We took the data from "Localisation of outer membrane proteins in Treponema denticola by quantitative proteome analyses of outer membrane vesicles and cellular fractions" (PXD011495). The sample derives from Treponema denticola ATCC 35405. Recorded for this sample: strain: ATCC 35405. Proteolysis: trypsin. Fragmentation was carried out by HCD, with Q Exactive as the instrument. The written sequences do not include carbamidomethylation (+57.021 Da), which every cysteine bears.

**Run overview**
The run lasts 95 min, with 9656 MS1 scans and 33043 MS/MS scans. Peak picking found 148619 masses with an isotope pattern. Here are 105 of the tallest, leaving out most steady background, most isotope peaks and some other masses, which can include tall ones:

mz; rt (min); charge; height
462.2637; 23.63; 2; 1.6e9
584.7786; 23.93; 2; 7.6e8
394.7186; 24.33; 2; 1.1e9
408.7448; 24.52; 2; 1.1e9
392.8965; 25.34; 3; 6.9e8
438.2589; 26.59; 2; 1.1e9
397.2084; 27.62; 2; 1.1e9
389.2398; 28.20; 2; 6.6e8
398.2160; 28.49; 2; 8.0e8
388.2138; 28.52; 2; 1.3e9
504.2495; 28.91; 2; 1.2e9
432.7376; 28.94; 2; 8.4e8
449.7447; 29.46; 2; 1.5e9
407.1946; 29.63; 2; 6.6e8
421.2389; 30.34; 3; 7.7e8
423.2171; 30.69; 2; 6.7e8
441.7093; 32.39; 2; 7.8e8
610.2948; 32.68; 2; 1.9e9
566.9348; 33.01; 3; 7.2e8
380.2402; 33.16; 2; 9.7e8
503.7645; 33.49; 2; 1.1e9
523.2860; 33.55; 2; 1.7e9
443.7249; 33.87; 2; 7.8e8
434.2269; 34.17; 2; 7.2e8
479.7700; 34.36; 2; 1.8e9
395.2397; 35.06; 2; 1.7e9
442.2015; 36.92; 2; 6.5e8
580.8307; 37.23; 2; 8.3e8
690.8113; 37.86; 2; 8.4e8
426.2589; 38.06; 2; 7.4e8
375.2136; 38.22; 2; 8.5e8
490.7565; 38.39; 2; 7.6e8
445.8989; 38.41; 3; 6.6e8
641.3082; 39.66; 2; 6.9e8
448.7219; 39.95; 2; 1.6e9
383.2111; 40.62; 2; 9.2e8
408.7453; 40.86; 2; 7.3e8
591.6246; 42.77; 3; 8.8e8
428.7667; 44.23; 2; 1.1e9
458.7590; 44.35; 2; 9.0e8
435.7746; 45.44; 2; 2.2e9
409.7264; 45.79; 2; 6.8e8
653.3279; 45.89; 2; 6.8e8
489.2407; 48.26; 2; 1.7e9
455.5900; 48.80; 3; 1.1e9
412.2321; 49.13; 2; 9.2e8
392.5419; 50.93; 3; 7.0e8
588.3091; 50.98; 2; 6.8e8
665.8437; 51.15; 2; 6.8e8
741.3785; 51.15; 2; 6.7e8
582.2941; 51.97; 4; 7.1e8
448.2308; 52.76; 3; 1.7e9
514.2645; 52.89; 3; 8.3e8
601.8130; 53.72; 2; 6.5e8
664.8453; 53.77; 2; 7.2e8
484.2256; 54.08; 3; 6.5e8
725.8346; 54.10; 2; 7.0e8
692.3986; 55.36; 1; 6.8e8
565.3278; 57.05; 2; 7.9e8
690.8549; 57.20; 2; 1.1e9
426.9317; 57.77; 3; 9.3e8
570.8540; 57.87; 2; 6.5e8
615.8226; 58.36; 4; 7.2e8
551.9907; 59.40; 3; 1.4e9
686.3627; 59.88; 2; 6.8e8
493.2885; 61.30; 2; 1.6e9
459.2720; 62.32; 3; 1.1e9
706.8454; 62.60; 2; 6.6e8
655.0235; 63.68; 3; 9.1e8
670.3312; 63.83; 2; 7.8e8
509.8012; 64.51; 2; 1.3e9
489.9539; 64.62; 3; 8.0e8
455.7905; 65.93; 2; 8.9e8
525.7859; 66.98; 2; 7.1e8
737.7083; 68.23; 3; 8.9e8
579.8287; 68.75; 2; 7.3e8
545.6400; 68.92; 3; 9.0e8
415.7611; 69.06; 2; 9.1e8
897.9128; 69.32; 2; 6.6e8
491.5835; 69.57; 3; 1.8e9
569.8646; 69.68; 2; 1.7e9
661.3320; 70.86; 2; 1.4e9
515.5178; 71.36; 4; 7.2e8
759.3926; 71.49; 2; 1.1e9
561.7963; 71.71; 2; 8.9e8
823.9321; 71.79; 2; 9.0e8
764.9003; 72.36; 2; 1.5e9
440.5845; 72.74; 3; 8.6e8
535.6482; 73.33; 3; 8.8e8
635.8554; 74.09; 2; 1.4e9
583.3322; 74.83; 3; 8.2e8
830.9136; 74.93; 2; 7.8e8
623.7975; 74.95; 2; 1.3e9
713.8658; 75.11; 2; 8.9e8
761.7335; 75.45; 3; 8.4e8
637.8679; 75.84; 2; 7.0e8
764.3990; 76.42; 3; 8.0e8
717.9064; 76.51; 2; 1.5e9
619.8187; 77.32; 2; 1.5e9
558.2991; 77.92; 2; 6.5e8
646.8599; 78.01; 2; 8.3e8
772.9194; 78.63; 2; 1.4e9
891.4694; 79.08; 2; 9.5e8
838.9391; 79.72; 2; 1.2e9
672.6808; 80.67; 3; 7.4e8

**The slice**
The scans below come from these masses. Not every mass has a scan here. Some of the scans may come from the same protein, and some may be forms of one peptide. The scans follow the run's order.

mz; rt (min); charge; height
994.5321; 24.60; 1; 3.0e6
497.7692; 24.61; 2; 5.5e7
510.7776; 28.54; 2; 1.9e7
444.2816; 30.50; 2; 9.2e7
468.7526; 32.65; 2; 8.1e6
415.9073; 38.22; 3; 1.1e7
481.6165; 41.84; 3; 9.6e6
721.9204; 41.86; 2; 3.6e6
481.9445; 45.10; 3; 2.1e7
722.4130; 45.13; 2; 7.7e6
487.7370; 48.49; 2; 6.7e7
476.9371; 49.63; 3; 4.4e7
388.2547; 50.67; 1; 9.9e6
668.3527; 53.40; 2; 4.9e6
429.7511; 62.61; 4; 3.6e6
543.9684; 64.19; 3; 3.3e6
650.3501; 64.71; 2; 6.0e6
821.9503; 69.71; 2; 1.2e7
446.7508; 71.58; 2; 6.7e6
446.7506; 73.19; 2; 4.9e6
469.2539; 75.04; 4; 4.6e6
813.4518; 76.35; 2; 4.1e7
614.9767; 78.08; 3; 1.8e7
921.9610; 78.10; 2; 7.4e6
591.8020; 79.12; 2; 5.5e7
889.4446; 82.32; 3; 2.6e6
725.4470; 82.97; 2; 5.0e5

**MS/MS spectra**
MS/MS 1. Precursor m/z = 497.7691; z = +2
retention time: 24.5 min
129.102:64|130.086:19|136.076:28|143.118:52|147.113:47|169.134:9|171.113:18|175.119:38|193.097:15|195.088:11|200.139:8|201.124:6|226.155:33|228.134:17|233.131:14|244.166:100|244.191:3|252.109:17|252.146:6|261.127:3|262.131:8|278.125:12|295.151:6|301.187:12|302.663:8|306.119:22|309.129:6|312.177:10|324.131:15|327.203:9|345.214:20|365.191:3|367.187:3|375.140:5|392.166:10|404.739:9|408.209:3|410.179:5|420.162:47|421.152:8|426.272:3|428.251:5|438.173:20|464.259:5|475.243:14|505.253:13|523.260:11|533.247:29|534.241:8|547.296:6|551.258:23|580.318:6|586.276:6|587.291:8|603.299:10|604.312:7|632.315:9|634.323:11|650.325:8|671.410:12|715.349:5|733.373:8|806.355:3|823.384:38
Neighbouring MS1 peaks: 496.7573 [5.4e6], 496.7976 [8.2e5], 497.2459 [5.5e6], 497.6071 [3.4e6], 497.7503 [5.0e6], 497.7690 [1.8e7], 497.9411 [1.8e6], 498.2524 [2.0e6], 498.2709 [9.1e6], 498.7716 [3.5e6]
Ion assignments: 244.166 -> y2, 129.102 -> y1-H2O, 147.113 -> y1, 420.162 -> b4-H2O, 226.155 -> y2-H2O, 533.247 -> b5-H2O, 551.258 -> b5, 306.119 -> b3-H2O, 345.214 -> y3, 438.173 -> b4, 130.086 -> y1-NH3, 228.134 -> internal NL, 252.109 -> internal HN, 324.131 -> b3, 671.410 -> y6, 195.088 -> internal GH, 523.260 -> a5, 327.203 -> y3-H2O, 404.739 -> y7^2, 632.315 -> b6-H2O, 200.139 -> internal NL-CO, 650.325 -> b6, 421.152 -> b4-NH3, 309.129 -> internal GHN, 201.124 -> internal VT, 428.251 -> internal NLVT, 464.259 -> internal HNLV, 410.179 -> a4, 365.191 -> internal HNL, 367.187 -> b7-H2O^2, 426.272 -> y4-H2O
ID: EGHNLVTPK
Confidence: secure

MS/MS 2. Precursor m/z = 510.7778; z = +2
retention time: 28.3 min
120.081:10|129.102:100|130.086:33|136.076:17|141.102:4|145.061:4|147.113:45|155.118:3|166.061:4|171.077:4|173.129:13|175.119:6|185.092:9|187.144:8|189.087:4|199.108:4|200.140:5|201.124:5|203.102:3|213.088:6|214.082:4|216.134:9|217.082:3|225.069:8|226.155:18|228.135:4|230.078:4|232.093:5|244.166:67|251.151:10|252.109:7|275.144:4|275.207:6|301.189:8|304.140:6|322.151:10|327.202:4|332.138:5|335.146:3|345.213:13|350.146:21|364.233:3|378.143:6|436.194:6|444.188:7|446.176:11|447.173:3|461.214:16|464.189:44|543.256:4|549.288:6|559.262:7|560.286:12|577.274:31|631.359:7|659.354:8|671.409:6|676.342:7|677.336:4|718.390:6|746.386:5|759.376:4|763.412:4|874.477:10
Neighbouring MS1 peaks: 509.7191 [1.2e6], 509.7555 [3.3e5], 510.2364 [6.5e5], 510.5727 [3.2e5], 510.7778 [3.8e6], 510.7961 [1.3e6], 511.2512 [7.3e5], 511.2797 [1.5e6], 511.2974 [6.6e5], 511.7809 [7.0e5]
Relative to scan 1, this peptide measures about 26.02 Da heavier. Recurring here: that scan's y1, y2, y3 and y6. Shifted by that mass: that scan's b3 to 350.146, b4 to 464.189, b5 to 577.274, b6 to 676.342.
Ion assignments: 129.102 -> y1-H2O, 244.166 -> y2, 147.113 -> y1, 464.189 -> b4, 130.086 -> y1-NH3, 577.274 -> b5, 350.146 -> b3, 226.155 -> y2-H2O, 173.129 -> internal VT-CO, 345.213 -> y3, 446.176 -> b4-H2O, 322.151 -> a3, 185.092 -> a2, 252.109 -> internal HN, 559.262 -> b5-H2O, 676.342 -> b6, 436.194 -> a4, 671.409 -> y6, 213.088 -> b2, 201.124 -> internal VT, 332.138 -> b3-H2O, 200.140 -> internal NL-CO, 759.376 -> b7-H2O, 327.202 -> y3-H2O, 228.135 -> internal NL, 199.108 -> internal TP
ID: (+26)-EGHNLVTPK
Confidence: probable

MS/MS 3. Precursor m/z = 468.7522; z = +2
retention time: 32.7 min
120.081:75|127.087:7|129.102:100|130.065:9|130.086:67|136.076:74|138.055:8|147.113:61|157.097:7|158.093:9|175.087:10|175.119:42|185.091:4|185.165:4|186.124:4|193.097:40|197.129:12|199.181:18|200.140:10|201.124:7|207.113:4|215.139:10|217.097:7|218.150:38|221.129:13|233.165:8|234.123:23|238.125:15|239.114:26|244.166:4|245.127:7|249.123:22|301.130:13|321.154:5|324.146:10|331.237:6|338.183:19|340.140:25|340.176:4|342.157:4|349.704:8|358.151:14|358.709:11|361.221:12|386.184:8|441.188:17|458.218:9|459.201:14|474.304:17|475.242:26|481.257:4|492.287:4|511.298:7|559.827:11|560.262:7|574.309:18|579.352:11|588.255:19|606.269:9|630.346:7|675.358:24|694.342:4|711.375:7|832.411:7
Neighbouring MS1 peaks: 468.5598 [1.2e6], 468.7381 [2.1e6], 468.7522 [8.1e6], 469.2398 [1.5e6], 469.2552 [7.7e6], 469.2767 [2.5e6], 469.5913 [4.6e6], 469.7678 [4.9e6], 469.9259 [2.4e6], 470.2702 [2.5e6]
Ion assignments: 129.102 -> y1-H2O, 120.081 -> imm(F), 136.076 -> imm(Y), 130.086 -> y1-NH3, 147.113 -> y1, 193.097 -> a2, 218.150 -> y2, 239.114 -> internal HT, 340.140 -> b3-H2O, 249.123 -> internal TF, 588.255 -> b5-H2O, 441.188 -> b4-H2O, 459.201 -> b4, 358.151 -> b3, 301.130 -> internal YH, 221.129 -> internal TF-CO, 579.352 -> y5, 358.709 -> y6^2, 200.140 -> y2-H2O, 606.269 -> b5, 349.704 -> y6-H2O^2, 386.184 -> internal HTF, 201.124 -> y2-NH3, 331.237 -> y3
ID: GYHTFIAK
Confidence: secure

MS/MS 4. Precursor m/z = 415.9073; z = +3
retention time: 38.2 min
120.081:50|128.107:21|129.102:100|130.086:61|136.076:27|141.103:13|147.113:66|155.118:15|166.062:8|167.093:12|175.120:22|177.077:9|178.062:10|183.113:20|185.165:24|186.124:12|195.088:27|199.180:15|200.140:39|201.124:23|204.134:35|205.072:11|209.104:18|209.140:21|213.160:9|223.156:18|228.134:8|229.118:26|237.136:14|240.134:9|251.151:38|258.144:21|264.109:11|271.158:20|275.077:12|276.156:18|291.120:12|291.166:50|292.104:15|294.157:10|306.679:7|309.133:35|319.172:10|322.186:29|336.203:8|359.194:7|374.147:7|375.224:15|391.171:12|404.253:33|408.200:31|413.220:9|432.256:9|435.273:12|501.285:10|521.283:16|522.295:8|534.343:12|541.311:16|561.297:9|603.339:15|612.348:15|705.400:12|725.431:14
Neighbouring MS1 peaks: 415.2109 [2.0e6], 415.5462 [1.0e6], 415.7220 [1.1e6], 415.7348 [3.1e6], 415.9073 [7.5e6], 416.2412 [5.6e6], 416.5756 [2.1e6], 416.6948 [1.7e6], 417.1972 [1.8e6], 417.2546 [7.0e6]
Ion assignments: 129.102 -> y1-H2O, 147.113 -> y1, 130.086 -> y1-NH3, 291.166 -> y3, 309.133 -> b3, 204.134 -> y2, 404.253 -> y4, 408.200 -> b4, 322.186 -> internal LAH, 258.144 -> internal LSG, 271.158 -> y5^2, 521.283 -> b5, 541.311 -> y5, 292.104 -> b3-NH3, 612.348 -> y6, 725.431 -> y7, 291.120 -> b3-H2O, 435.273 -> internal ILAH, 705.400 -> b7, 186.124 -> y2-H2O, 391.171 -> b4-NH3, 294.157 -> internal GHV, 240.134 -> internal LSG-H2O, 413.220 -> b8-NH3^2, 306.679 -> y6^2
ID: NGHVILAHLSGK
Confidence: secure

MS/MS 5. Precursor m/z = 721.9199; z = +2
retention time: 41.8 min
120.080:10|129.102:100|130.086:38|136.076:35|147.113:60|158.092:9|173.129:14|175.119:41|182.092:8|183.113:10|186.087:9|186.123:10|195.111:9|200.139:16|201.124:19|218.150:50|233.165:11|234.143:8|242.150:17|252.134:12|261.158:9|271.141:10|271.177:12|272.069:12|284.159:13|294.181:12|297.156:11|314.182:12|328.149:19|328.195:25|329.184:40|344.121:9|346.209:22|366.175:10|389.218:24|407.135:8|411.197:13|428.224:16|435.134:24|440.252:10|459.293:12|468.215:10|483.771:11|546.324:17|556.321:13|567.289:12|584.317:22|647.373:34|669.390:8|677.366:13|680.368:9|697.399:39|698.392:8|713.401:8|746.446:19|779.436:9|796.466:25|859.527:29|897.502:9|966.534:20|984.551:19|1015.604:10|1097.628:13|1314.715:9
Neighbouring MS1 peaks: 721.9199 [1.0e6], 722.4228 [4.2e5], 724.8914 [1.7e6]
Ion assignments: 129.102 -> y1-H2O, 147.113 -> y1, 218.150 -> y2, 329.184 -> y3-NH3, 697.399 -> b7, 130.086 -> y1-NH3, 647.373 -> y6, 859.527 -> y8, 796.466 -> b8, 328.195 -> y3-H2O, 584.317 -> b6, 346.209 -> y3, 966.534 -> b10-H2O, 984.551 -> b10, 201.124 -> y2-NH3, 746.446 -> y7, 546.324 -> y5, 242.150 -> internal LQ, 200.139 -> y2-H2O, 428.224 -> b4, 556.321 -> y11-H2O^2, 411.197 -> b4-NH3, 1097.628 -> b11, 567.289 -> b6-NH3, 314.182 -> b3, 459.293 -> y4, 297.156 -> b3-NH3, 483.771 -> b10-H2O^2, 271.141 -> internal NGV, 440.252 -> b9-H2O^2, 186.123 -> b2, 1015.604 -> y10, 468.215 -> b5-NH3, 186.087 -> internal GQ, 158.092 -> internal GQ-CO, 680.368 -> b7-NH3, 897.502 -> b9, 1314.715 -> y13, 779.436 -> b8-NH3, 713.401 -> precursor-NH3^2
ID: KGQNGVLVTSLQAK
Confidence: secure

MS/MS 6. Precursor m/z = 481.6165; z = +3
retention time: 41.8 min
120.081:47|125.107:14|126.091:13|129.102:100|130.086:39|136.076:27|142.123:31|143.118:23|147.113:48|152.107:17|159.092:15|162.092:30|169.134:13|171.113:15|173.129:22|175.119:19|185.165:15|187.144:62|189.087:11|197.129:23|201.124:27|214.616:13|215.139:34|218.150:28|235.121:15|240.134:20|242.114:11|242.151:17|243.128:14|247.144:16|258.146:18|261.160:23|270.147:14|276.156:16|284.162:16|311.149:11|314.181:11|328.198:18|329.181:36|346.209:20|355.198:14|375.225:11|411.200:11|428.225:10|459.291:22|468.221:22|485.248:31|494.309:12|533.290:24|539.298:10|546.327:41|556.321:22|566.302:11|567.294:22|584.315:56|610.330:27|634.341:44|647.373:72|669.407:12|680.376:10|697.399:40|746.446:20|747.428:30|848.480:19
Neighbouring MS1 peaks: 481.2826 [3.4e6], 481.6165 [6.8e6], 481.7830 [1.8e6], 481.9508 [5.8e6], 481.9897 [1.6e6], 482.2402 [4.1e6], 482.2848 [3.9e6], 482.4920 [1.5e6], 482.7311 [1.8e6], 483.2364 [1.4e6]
Same neutral mass as scan 5, at another charge and at about the same time. Recurring here: that scan's b7, y1, y2, y3, y4, y5, y6 and y7.
Ion assignments: 129.102 -> y1-H2O, 647.373 -> y6, 584.315 -> b6, 147.113 -> y1, 546.327 -> y5, 697.399 -> b7, 130.086 -> y1-NH3, 329.181 -> y3-NH3, 485.248 -> b5, 218.150 -> y2, 201.124 -> y2-NH3, 468.221 -> b5-NH3, 459.291 -> y4, 556.321 -> a6, 567.294 -> b6-NH3, 346.209 -> y3, 746.446 -> y7, 328.198 -> y3-H2O, 242.151 -> internal LQ, 243.128 -> b5^2, 214.616 -> b4^2, 669.407 -> a7, 189.087 -> internal TS, 314.181 -> b3, 566.302 -> b6-H2O, 411.200 -> b4-NH3, 428.225 -> b4, 680.376 -> b7-NH3
ID: KGQNGVLVTSLQAK
Confidence: secure

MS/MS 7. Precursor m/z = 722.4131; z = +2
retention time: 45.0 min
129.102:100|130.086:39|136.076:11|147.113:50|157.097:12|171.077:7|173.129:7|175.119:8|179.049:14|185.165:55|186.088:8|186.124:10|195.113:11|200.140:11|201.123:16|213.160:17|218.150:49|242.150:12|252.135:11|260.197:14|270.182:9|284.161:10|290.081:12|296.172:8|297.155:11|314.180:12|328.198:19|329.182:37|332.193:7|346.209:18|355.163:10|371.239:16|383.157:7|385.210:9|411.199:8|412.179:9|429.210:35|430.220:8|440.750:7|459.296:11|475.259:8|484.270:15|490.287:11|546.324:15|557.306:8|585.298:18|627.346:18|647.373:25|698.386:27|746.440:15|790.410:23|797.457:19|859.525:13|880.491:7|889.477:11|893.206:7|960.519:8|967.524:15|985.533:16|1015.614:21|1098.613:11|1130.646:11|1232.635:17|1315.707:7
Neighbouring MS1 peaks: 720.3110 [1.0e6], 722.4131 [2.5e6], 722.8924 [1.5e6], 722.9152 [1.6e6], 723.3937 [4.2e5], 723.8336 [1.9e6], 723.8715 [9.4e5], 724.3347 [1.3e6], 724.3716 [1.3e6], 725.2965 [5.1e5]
Compared with scan 6, this peptide measures about 0.98 Da heavier. Shared peaks include scan 6's b3, y1, y2, y3, y4, y5, y6 and y7. Moved by the same mass: that scan's b4 to 429.210, b6 to 585.298, b7 to 698.386.
Ion assignments: 129.102 -> y1-H2O, 185.165 -> internal VL-CO, 147.113 -> y1, 218.150 -> y2, 130.086 -> y1-NH3, 329.182 -> y3-NH3, 429.210 -> b4, 698.386 -> b7, 647.373 -> y6, 1015.614 -> y10, 797.457 -> b8, 328.198 -> y3-H2O, 585.298 -> b6, 346.209 -> y3, 213.160 -> internal VL, 985.533 -> b10, 201.123 -> y2-NH3, 546.324 -> y5, 746.440 -> y7, 967.524 -> b10-H2O, 484.270 -> b10-H2O^2, 859.525 -> y8, 157.097 -> internal GV, 314.180 -> b3, 242.150 -> internal LQ, 200.140 -> y2-H2O, 459.296 -> y4, 1098.613 -> b11, 297.155 -> b3-NH3, 1130.646 -> y11, 186.124 -> b2, 270.182 -> internal GVL, 385.210 -> internal N(deam)GVL, 412.179 -> b4-NH3, 186.088 -> internal GQ, 411.199 -> b4-H2O, 557.306 -> y11-NH3^2, 296.172 -> b3-H2O, 440.750 -> b9-H2O^2, 880.491 -> b9-H2O
ID: KGQN(deam)GVLVTSLQAK
Confidence: secure

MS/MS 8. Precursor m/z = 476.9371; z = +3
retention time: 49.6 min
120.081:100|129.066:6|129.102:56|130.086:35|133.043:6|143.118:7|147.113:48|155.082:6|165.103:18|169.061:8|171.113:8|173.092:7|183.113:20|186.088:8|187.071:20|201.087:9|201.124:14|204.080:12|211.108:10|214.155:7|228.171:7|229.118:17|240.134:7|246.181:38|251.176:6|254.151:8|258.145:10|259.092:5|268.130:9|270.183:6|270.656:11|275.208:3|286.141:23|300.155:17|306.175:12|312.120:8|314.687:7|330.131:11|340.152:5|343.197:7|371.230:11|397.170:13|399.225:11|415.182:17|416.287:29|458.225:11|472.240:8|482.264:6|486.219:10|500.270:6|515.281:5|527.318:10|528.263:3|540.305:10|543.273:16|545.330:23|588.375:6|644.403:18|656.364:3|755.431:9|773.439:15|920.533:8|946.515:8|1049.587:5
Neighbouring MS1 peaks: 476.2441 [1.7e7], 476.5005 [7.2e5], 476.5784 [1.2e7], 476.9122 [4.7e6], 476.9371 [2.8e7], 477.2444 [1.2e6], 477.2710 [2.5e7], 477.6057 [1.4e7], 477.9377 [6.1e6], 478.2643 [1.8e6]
Ion assignments: 129.102 -> y1-H2O, 147.113 -> y1, 246.181 -> y2, 130.086 -> y1-NH3, 416.287 -> y4, 545.330 -> y5, 286.141 -> internal VEG, 183.113 -> b2-NH3, 644.403 -> y6, 300.155 -> internal EGI, 415.182 -> internal EVEG, 543.273 -> b5, 773.439 -> y7, 399.225 -> internal VEGI, 527.318 -> y5-H2O, 268.130 -> internal VEG-H2O, 755.431 -> y7-H2O, 472.240 -> b4, 228.171 -> y2-H2O, 343.197 -> b3, 270.183 -> internal GIV, 515.281 -> a5, 656.364 -> b6
ID: AKE(me)EAIEVEGIVK
Confidence: favoured
Not ruled out: AKEE(me)AIEVEGIVK (outside chance)

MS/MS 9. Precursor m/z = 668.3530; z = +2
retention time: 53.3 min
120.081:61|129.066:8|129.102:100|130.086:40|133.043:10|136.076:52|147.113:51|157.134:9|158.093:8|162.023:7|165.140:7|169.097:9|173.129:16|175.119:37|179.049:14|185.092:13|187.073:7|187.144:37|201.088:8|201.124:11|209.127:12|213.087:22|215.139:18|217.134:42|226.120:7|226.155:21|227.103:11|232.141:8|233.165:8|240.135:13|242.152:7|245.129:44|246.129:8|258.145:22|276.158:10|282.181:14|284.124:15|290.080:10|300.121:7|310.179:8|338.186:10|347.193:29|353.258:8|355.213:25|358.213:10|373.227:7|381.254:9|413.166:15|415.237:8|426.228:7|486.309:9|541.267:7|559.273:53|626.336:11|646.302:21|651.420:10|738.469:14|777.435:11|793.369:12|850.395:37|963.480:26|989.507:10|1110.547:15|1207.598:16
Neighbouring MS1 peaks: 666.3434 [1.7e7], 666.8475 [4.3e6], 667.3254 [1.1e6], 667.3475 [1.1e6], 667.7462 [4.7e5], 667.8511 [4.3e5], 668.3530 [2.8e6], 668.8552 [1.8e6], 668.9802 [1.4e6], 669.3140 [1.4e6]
Ion assignments: 129.102 -> y1-H2O, 120.081 -> imm(F), 559.273 -> y5, 147.113 -> y1, 245.129 -> internal PF, 217.134 -> internal PF-CO, 130.086 -> y1-NH3, 850.395 -> y8, 347.193 -> y3, 963.480 -> y9, 355.213 -> b3-H2O, 258.145 -> y2-H2O, 213.087 -> internal PD, 226.155 -> b2, 646.302 -> y6, 1207.598 -> y11, 284.124 -> internal PDA, 413.166 -> internal PDAE, 1110.547 -> y10, 185.092 -> internal SP, 209.127 -> b2-NH3, 793.369 -> y7, 777.435 -> b7, 989.507 -> b9, 276.158 -> y2, 358.213 -> internal PFL, 486.309 -> b4, 201.088 -> internal AE, 415.237 -> internal PFLG, 541.267 -> y5-H2O, 300.121 -> internal SPD, 187.073 -> internal DA, 373.227 -> b3
ID: KPFLGFSPDAEK
Confidence: secure

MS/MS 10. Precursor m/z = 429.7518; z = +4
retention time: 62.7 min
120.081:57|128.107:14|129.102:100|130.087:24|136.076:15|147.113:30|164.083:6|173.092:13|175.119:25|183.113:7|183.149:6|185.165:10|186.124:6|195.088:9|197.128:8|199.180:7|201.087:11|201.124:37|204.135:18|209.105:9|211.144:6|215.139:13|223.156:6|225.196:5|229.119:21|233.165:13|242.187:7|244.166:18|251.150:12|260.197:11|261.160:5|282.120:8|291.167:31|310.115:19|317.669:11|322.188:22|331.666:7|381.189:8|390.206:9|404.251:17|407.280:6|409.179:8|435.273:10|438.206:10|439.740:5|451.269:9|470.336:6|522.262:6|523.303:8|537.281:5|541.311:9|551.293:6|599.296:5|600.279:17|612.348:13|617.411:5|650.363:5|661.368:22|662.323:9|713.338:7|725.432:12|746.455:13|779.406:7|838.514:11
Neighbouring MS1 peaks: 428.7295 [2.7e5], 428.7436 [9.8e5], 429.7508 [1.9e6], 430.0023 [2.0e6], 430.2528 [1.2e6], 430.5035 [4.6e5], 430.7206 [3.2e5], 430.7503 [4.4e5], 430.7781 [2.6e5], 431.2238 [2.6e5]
Compared with scan 4, this peptide measures about 470.28 Da heavier. Recurring here: that scan's y1, y2, y3, y4, y5, y6 and y7. Shifted by that mass: that scan's b3 to 779.406 (b7 here).
Ion assignments: 129.102 -> y1-H2O, 201.124 -> a2, 291.167 -> y3, 147.113 -> y1, 130.087 -> y1-NH3, 322.188 -> internal LAH, 229.119 -> b2, 310.115 -> internal N(deam)GH, 204.135 -> y2, 404.251 -> y4, 612.348 -> y6, 725.432 -> y7, 838.514 -> y8, 435.273 -> internal ILAH, 541.311 -> y5, 390.206 -> b7^2, 523.303 -> y5-H2O, 779.406 -> b7, 186.124 -> y2-H2O, 439.740 -> b8^2
ID: VELKN(deam)GHVILAHLSGK
Confidence: probable

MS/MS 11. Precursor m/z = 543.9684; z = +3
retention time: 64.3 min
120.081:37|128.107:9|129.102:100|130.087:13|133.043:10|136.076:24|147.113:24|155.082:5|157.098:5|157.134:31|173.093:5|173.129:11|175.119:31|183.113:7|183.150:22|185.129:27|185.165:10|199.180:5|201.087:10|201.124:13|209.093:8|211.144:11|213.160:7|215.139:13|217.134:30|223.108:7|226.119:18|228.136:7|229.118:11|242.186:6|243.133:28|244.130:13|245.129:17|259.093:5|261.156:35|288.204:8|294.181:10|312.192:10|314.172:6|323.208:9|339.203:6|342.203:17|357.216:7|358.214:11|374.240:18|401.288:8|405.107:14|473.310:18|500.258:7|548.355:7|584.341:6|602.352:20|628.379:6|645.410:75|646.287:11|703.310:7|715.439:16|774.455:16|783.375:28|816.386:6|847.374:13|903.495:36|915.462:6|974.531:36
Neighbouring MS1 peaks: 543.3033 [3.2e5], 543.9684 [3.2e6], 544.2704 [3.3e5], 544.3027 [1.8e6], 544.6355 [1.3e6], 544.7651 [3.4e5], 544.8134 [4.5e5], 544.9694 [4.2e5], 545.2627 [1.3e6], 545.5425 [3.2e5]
Ion assignments: 129.102 -> y1-H2O, 261.156 -> y2, 147.113 -> y1, 602.352 -> y5, 374.240 -> y3, 473.310 -> y4, 715.439 -> y6, 130.087 -> y1-NH3, 244.130 -> y2-NH3, 646.287 -> b5, 133.043 -> imm(C(cam)), 357.216 -> b3, 816.386 -> b7, 339.203 -> b3-H2O, 242.186 -> b2, 915.462 -> b8, 584.341 -> y5-H2O
ID: IKDECIGVIEVLNK
Confidence: secure

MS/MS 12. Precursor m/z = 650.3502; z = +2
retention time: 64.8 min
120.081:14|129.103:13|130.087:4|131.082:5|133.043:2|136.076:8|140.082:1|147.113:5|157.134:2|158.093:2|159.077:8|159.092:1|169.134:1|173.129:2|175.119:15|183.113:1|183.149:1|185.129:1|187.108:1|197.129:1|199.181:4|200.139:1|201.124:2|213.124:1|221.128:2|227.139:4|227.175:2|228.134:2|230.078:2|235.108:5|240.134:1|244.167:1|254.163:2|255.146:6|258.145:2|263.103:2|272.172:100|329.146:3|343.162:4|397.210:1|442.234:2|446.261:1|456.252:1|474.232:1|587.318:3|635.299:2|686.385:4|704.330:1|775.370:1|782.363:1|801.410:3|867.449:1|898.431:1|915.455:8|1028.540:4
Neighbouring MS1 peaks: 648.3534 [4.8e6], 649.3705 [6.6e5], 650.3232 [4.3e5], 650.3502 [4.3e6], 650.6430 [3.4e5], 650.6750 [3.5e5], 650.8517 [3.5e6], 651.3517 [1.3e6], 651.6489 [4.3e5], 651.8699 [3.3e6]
Ion assignments: 272.172 -> y2, 175.119 -> y1, 159.077 -> b2, 915.455 -> y8, 255.146 -> y2-NH3, 131.082 -> a2, 199.181 -> internal II-CO, 686.385 -> y6, 343.162 -> internal IND, 329.146 -> internal NDV, 587.318 -> y5, 801.410 -> y7, 254.163 -> y2-H2O, 158.093 -> y1-NH3, 230.078 -> internal ND, 201.124 -> internal LS, 228.134 -> internal IN, 173.129 -> internal LS-CO, 227.175 -> internal II, 157.134 -> internal AI-CO, 442.234 -> internal INDV, 185.129 -> internal AI, 474.232 -> y4, 244.167 -> a3, 200.139 -> internal IN-CO, 898.431 -> y8-NH3, 183.113 -> internal LS-H2O
ID: SAIINDVLSDPR
Confidence: secure

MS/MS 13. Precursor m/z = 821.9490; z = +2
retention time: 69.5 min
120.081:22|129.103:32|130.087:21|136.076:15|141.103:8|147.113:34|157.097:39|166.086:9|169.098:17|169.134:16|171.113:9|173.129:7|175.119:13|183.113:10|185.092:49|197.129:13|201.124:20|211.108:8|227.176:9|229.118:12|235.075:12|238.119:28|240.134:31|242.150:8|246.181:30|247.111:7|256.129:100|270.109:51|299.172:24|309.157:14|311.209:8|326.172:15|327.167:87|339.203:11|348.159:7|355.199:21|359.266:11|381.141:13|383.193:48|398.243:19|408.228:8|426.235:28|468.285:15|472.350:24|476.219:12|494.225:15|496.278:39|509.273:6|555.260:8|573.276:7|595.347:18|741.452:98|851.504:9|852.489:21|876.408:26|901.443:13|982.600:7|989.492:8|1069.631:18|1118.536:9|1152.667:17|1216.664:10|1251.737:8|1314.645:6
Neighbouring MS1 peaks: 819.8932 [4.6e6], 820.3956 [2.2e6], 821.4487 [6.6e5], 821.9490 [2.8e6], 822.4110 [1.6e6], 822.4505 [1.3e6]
Ion assignments: 256.129 -> b3, 741.452 -> y7, 327.167 -> b4, 270.109 -> internal PGD, 185.092 -> b2, 383.193 -> internal PGDL, 496.278 -> internal PGDLI, 157.097 -> a2, 147.113 -> y1, 129.103 -> y1-H2O, 240.134 -> internal PAA, 246.181 -> y2, 426.235 -> b5, 238.119 -> b3-H2O, 299.172 -> a4, 472.350 -> y4, 852.489 -> y8-NH3, 130.087 -> y1-NH3, 201.124 -> internal SL, 398.243 -> a5, 1069.631 -> y10, 595.347 -> internal PGDLIV, 1152.667 -> y11-CH4SO, 169.098 -> internal PA, 309.157 -> b4-H2O, 901.443 -> b9, 476.219 -> internal M(ox)SLQ, 235.075 -> internal M(ox)S, 229.118 -> internal DL, 359.266 -> y3, 339.203 -> internal LQP, 1216.664 -> y11, 183.113 -> internal SL-H2O, 171.113 -> internal AV, 851.504 -> y8-H2O, 227.176 -> internal LI, 555.260 -> b6-H2O, 408.228 -> b5-H2O, 242.150 -> internal LQ, 1251.737 -> y12-CH4SO, 141.103 -> internal PA-CO, 173.129 -> internal SL-CO, 247.111 -> internal VM(ox), 982.600 -> y9, 348.159 -> internal M(ox)SL, 573.276 -> b6, 509.273 -> b6-CH4SO
ID: SPAAVM(ox)SLQPGDLIVK picked at isotope +1
Confidence: secure

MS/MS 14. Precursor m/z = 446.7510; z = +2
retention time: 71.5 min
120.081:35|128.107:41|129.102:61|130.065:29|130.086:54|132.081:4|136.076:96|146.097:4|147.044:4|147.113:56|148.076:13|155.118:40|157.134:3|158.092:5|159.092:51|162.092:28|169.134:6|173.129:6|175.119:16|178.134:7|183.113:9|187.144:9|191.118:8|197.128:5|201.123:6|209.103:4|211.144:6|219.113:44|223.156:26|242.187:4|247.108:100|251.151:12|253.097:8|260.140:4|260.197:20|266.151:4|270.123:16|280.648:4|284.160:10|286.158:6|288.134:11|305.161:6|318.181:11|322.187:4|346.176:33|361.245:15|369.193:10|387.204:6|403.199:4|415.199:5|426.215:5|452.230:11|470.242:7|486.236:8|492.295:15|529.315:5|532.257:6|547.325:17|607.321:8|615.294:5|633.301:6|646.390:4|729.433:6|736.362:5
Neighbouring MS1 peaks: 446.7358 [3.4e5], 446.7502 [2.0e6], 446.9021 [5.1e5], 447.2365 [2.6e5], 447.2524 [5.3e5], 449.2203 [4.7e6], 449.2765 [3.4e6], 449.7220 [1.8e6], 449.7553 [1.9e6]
Ion assignments: no assignments
ID: not identified

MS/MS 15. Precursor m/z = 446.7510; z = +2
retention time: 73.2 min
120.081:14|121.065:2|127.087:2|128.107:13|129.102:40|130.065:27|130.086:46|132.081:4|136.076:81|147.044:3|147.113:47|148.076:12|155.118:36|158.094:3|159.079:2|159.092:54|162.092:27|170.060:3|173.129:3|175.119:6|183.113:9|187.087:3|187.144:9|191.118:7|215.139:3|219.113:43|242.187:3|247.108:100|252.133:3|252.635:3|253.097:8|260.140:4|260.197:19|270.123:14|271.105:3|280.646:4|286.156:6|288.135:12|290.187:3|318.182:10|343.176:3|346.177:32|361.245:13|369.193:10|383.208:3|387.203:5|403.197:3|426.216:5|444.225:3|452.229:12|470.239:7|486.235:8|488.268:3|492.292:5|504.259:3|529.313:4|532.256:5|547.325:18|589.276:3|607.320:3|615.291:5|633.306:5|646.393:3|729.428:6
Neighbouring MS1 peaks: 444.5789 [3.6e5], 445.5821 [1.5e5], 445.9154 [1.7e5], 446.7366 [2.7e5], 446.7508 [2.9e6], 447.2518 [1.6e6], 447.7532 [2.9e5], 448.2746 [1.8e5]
Ion assignments: 247.108 -> b2, 147.113 -> y1, 130.086 -> y1-NH3, 219.113 -> a2, 129.102 -> y1-H2O, 260.197 -> y2, 183.113 -> b2-CH4SO, 729.428 -> y6-CH4SO, 633.306 -> b5, 615.291 -> b5-H2O, 646.393 -> y5, 242.187 -> y2-H2O, 252.635 -> b4^2, 504.259 -> b4
ID: VM(ox)RTELK
Confidence: uncertain

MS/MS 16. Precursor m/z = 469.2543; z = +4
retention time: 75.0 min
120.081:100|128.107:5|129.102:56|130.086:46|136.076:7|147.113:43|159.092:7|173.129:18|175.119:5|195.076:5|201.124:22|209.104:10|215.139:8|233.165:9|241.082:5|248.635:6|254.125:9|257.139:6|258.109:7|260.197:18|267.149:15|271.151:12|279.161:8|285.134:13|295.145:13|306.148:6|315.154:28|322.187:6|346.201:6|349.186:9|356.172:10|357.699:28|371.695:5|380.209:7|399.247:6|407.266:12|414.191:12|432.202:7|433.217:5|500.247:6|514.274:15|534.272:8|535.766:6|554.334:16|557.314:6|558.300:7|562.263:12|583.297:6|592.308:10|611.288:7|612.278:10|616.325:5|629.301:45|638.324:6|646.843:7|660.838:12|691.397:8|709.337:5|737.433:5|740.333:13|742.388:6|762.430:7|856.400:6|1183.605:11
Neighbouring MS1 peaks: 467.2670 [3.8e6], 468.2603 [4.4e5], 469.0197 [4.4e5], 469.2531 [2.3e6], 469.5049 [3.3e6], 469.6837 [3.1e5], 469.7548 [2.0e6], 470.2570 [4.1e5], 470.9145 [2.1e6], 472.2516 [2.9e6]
Ion assignments: 120.081 -> imm(F), 129.102 -> y1-H2O, 130.086 -> y1-NH3, 629.301 -> b5, 147.113 -> y1, 315.154 -> b5^2, 260.197 -> y2, 554.334 -> y4, 514.274 -> b4, 267.149 -> internal FF-CO, 295.145 -> internal FF, 285.134 -> internal HF, 407.266 -> y3, 660.838 -> b11^2, 271.151 -> b2, 1183.605 -> b10, 209.104 -> internal AH, 612.278 -> b5-NH3, 356.172 -> internal AHF, 592.308 -> b10^2, 254.125 -> b2-NH3, 691.397 -> y5, 611.288 -> b5-H2O, 558.300 -> y9-NH3^2, 258.109 -> internal QE, 432.202 -> internal HFF, 762.430 -> y6, 583.297 -> b10-H2O^2, 346.201 -> y5^2, 742.388 -> b6, 257.139 -> internal HF-CO, 322.187 -> internal LAH, 500.247 -> b8^2, 399.247 -> b3, 306.148 -> b5-H2O^2, 248.635 -> b4-H2O^2, 371.695 -> b6^2
ID: NRKDDIQELAHFFLK
Confidence: secure

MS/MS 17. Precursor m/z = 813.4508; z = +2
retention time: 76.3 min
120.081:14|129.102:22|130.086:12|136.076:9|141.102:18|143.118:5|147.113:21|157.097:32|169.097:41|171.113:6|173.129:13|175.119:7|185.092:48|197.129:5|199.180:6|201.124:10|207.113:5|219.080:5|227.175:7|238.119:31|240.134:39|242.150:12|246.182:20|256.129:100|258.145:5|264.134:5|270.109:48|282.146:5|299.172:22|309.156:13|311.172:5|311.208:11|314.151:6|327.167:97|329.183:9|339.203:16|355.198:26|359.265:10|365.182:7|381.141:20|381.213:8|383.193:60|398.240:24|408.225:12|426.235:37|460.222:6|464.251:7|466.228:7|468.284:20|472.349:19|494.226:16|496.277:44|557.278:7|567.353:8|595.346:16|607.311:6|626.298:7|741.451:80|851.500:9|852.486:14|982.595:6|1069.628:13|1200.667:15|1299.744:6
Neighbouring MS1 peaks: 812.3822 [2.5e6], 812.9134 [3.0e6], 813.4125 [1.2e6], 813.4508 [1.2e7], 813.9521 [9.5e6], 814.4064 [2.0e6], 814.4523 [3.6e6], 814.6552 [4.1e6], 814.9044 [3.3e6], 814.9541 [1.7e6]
Ion assignments: 256.129 -> b3, 327.167 -> b4, 741.451 -> y7, 383.193 -> internal PGDL, 185.092 -> b2, 270.109 -> internal PGD, 496.277 -> internal PGDLI, 169.097 -> internal PA, 240.134 -> internal PAA, 426.235 -> b5, 157.097 -> a2, 238.119 -> b3-H2O, 398.240 -> a5, 299.172 -> a4, 129.102 -> y1-H2O, 147.113 -> y1, 246.182 -> y2, 472.349 -> y4, 141.102 -> internal PA-CO, 595.346 -> internal PGDLIV, 339.203 -> internal LQP, 1200.667 -> y11, 852.486 -> y8-NH3, 173.129 -> internal SL-CO, 1069.628 -> y10, 309.156 -> b4-H2O, 408.225 -> b5-H2O, 242.150 -> internal LQ, 130.086 -> y1-NH3, 359.265 -> y3, 201.124 -> internal SL, 851.500 -> y8-H2O, 329.183 -> internal SLQ, 227.175 -> internal LI, 557.278 -> b6, 626.298 -> b7-H2O, 460.222 -> internal MSLQ, 199.180 -> internal LI-CO, 1299.744 -> y12, 982.595 -> y9, 171.113 -> internal AV, 143.118 -> internal AV-CO, 219.080 -> internal MS, 311.172 -> internal SLQ-H2O
ID: SPAAVMSLQPGDLIVK
Confidence: secure

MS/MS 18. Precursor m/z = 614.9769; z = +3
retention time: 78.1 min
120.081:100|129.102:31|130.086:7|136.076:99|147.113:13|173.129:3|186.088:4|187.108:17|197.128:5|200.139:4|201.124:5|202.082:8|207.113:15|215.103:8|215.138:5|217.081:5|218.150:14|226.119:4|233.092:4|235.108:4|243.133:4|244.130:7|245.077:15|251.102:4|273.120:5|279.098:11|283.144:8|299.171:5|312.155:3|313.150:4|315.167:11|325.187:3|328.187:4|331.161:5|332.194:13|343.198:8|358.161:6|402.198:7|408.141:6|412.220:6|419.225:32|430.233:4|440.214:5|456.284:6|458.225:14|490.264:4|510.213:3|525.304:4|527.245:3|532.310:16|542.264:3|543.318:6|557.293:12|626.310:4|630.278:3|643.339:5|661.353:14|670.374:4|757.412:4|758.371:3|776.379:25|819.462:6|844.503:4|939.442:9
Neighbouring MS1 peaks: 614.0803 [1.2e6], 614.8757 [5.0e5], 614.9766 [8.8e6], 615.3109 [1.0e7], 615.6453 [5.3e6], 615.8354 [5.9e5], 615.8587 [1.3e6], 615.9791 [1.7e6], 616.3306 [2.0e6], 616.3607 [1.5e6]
Ion assignments: 120.081 -> imm(F), 136.076 -> imm(Y), 419.225 -> y4, 129.102 -> y1-H2O, 776.379 -> y7, 187.108 -> a2, 532.310 -> y5, 245.077 -> internal DE, 207.113 -> internal SF-CO, 218.150 -> y2, 661.353 -> y6, 458.225 -> b4, 332.194 -> y3, 147.113 -> y1, 557.293 -> b5, 279.098 -> internal YD, 315.167 -> y3-NH3, 939.442 -> y8, 343.198 -> b3, 202.082 -> internal SN, 215.103 -> b2, 402.198 -> y4-NH3, 244.130 -> internal KD, 130.086 -> y1-NH3, 456.284 -> internal KDVL, 408.141 -> internal YDE, 358.161 -> internal DEL, 273.120 -> internal SNA, 643.339 -> y6-H2O, 217.081 -> internal DE-CO, 201.124 -> y2-NH3, 215.138 -> internal EL-CO, 440.214 -> b4-H2O, 235.108 -> internal SF, 251.102 -> internal YD-CO, 670.374 -> b6, 757.412 -> b7, 430.233 -> a4, 186.088 -> internal NA, 243.133 -> internal EL, 200.139 -> y2-H2O, 328.187 -> internal DVL, 325.187 -> b3-H2O, 758.371 -> y7-H2O
ID: DVKDVLSFYDELSNAK
Confidence: secure

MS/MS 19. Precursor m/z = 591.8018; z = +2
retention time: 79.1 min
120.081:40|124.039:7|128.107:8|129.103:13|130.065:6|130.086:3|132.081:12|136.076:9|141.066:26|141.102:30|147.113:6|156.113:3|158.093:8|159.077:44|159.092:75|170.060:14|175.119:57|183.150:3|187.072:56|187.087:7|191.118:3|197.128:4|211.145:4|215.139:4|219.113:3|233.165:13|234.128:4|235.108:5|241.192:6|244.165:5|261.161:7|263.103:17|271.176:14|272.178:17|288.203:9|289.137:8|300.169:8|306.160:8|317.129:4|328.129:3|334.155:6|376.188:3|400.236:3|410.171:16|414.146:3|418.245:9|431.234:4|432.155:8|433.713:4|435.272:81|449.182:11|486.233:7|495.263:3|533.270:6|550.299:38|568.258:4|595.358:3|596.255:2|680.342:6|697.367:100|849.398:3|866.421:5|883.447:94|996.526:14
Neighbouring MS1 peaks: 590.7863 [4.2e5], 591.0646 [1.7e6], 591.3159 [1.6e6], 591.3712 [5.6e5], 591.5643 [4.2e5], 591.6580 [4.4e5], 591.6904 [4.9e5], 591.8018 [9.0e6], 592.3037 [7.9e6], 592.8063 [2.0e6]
Ion assignments: 697.367 -> y5, 883.447 -> y6, 435.272 -> y3, 159.092 -> imm(W), 175.119 -> y1, 187.072 -> b2, 159.077 -> a2, 120.081 -> imm(F), 550.299 -> y4, 263.103 -> internal FD, 272.178 -> internal IW-CO, 410.171 -> internal FDF, 996.526 -> y7, 271.176 -> y2-NH3, 233.165 -> internal FI-CO, 449.182 -> internal WFD, 418.245 -> y3-NH3, 288.203 -> y2, 300.169 -> internal IW, 158.093 -> y1-NH3, 306.160 -> internal WF-CO, 486.233 -> b4, 261.161 -> internal FI, 533.270 -> y4-NH3, 680.342 -> y5-NH3, 334.155 -> internal WF, 866.421 -> y6-NH3, 235.108 -> internal FD-CO, 433.713 -> y6-NH3^2, 376.188 -> internal DFI
ID: GEIWFDFIR
Confidence: secure

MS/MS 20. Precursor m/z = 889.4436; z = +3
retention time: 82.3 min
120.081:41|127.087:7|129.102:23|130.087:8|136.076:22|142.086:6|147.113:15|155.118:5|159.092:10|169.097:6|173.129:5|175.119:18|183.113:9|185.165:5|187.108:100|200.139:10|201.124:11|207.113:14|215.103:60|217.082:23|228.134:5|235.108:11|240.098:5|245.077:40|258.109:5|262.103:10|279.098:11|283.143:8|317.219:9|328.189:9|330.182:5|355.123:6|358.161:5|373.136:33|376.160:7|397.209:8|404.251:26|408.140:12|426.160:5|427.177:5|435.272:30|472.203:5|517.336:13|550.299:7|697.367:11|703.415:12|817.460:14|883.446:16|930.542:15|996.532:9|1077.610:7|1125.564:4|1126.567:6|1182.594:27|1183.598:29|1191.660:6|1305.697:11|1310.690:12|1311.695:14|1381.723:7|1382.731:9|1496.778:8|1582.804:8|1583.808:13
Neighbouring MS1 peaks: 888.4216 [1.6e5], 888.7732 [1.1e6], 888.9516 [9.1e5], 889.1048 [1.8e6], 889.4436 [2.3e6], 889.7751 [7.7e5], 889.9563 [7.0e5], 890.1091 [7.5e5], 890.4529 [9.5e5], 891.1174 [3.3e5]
Ion assignments: 187.108 -> a2, 215.103 -> b2, 120.081 -> imm(F), 245.077 -> internal DE, 435.272 -> y3, 1183.598 -> y9 13C, 1182.594 -> y9, 217.082 -> internal DE-CO, 136.076 -> imm(Y), 175.119 -> y1, 883.446 -> y6, 1311.695 -> y10 13C, 207.113 -> internal SF-CO, 1583.808 -> y13 13C, 408.140 -> internal YDE, 1310.690 -> y10, 697.367 -> y5, 279.098 -> internal YD, 201.124 -> internal LS, 235.108 -> internal SF, 159.092 -> imm(W), 200.139 -> internal AK, 996.532 -> y7, 328.189 -> b3, 1382.731 -> y11 13C, 183.113 -> internal LS-H2O, 1582.804 -> y13, 397.209 -> b4-H2O, 550.299 -> y4, 1381.723 -> y11, 1126.567 -> y8 13C, 358.161 -> internal DEL, 173.129 -> internal LS-CO, 1125.564 -> y8
ID: DVLSFYDELSNAKGEIWFDFIR picked at isotope +2
Confidence: secure

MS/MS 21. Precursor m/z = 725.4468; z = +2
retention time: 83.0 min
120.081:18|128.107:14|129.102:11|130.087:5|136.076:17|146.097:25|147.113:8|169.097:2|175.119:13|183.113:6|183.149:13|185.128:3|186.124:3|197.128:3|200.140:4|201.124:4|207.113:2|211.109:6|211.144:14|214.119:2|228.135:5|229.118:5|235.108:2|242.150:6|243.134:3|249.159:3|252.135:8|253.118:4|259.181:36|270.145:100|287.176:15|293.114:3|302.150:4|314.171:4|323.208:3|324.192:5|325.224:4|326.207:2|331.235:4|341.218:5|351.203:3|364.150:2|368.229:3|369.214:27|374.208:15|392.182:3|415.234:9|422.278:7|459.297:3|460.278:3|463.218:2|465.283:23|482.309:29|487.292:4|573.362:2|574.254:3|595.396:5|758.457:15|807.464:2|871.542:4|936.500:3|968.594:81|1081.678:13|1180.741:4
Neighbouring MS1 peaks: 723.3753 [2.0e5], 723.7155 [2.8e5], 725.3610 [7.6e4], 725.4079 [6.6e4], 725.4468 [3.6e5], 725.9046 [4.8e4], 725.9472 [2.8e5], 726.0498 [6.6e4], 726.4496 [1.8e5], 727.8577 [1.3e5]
Ion assignments: 270.145 -> b2, 482.309 -> y4, 369.214 -> b3, 465.283 -> y4-NH3, 136.076 -> imm(Y), 758.457 -> y6, 374.208 -> internal PIY, 128.107 -> a1, 211.144 -> internal LP, 175.119 -> y1, 183.149 -> internal LP-CO, 1081.678 -> y9, 252.135 -> b2-H2O, 242.150 -> a2, 595.396 -> y5, 341.218 -> a3, 487.292 -> internal LPIY, 1180.741 -> y10, 871.542 -> y7, 253.118 -> b2-NH3, 368.229 -> y3-NH3, 186.124 -> internal NV-CO, 351.203 -> b3-H2O, 214.119 -> internal NV
ID: (ac)-LNVLPIYIPPLR
Confidence: favoured

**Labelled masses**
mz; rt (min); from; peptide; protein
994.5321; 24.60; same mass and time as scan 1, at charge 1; EGHNLVTPK; Trypsin domain/PDZ domain protein (Q73KB9)
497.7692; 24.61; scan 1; EGHNLVTPK; Trypsin domain/PDZ domain protein (Q73KB9)
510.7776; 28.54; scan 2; (+26)-EGHNLVTPK; Trypsin domain/PDZ domain protein (Q73KB9)
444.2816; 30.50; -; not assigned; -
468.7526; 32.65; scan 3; GYHTFIAK; Sigma-54 dependent transcriptional regulator, putative (Q73KY8)
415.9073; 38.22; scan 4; NGHVILAHLSGK; infA
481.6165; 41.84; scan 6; KGQNGVLVTSLQAK; Trypsin domain/PDZ domain protein (Q73KB9)
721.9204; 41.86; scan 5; KGQNGVLVTSLQAK; Trypsin domain/PDZ domain protein (Q73KB9)
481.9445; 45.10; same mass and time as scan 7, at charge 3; KGQN(deam)GVLVTSLQAK; Trypsin domain/PDZ domain protein (Q73KB9)
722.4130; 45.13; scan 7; KGQN(deam)GVLVTSLQAK; Trypsin domain/PDZ domain protein (Q73KB9)
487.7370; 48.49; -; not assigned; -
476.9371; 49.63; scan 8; AKE(me)EAIEVEGIVK (site uncertain); infA
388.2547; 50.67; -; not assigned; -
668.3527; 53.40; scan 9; KPFLGFSPDAEK; Sigma-54 dependent transcriptional regulator, putative (Q73KY8)
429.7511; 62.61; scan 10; VELKN(deam)GHVILAHLSGK; infA
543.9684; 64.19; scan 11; IKDECIGVIEVLNK; Sigma-54 dependent transcriptional regulator, putative (Q73KY8)
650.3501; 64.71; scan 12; SAIINDVLSDPR; Sigma-54 dependent transcriptional regulator, putative (Q73KY8)
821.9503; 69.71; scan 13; SPAAVM(ox)SLQPGDLIVK picked at isotope +1; Trypsin domain/PDZ domain protein (Q73KB9)
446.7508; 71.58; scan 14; not assigned; -
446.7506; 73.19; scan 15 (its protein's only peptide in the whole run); VM(ox)RTELK (only a guess); HesA/MoeB/ThiF family protein (Q73KH0), if the peptide is right (rests on one peptide)
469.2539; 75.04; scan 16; NRKDDIQELAHFFLK; Sigma-54 dependent transcriptional regulator, putative (Q73KY8)
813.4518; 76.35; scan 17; SPAAVMSLQPGDLIVK; Trypsin domain/PDZ domain protein (Q73KB9)
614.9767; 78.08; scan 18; DVKDVLSFYDELSNAK; Trypsin domain/PDZ domain protein (Q73KB9)
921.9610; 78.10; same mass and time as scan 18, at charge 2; DVKDVLSFYDELSNAK; Trypsin domain/PDZ domain protein (Q73KB9)
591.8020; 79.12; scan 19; GEIWFDFIR; Trypsin domain/PDZ domain protein (Q73KB9)
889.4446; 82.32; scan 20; DVLSFYDELSNAKGEIWFDFIR picked at isotope +2; Trypsin domain/PDZ domain protein (Q73KB9)
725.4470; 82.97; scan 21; (ac)-LNVLPIYIPPLR (uncertain); Sigma-54 dependent transcriptional regulator, putative (Q73KY8), if the peptide is right

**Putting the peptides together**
- Scans 1, 2, 5, 6, 7, 13, 17, 18, 19 and 20: 6 peptides of Trypsin domain/PDZ domain protein (TDE_2300, Q73KB9). These scans cover residues 423-452 and 457-490 of its 493 residues.
- Scans 3, 9, 11, 12 and 16: 5 peptides of Sigma-54 dependent transcriptional regulator, putative (TDE_2079, Q73KY8). These scans cover residues 94-105, 128-141, 191-198, 368-382 and 390-401 of its 505 residues. Scan 21 may belong here too.
- Scans 4, 8 and 10: 3 peptides of Translation initiation factor IF-1 (infA, P61696). These scans cover residues 2-14 and 24-39 of its 72 residues.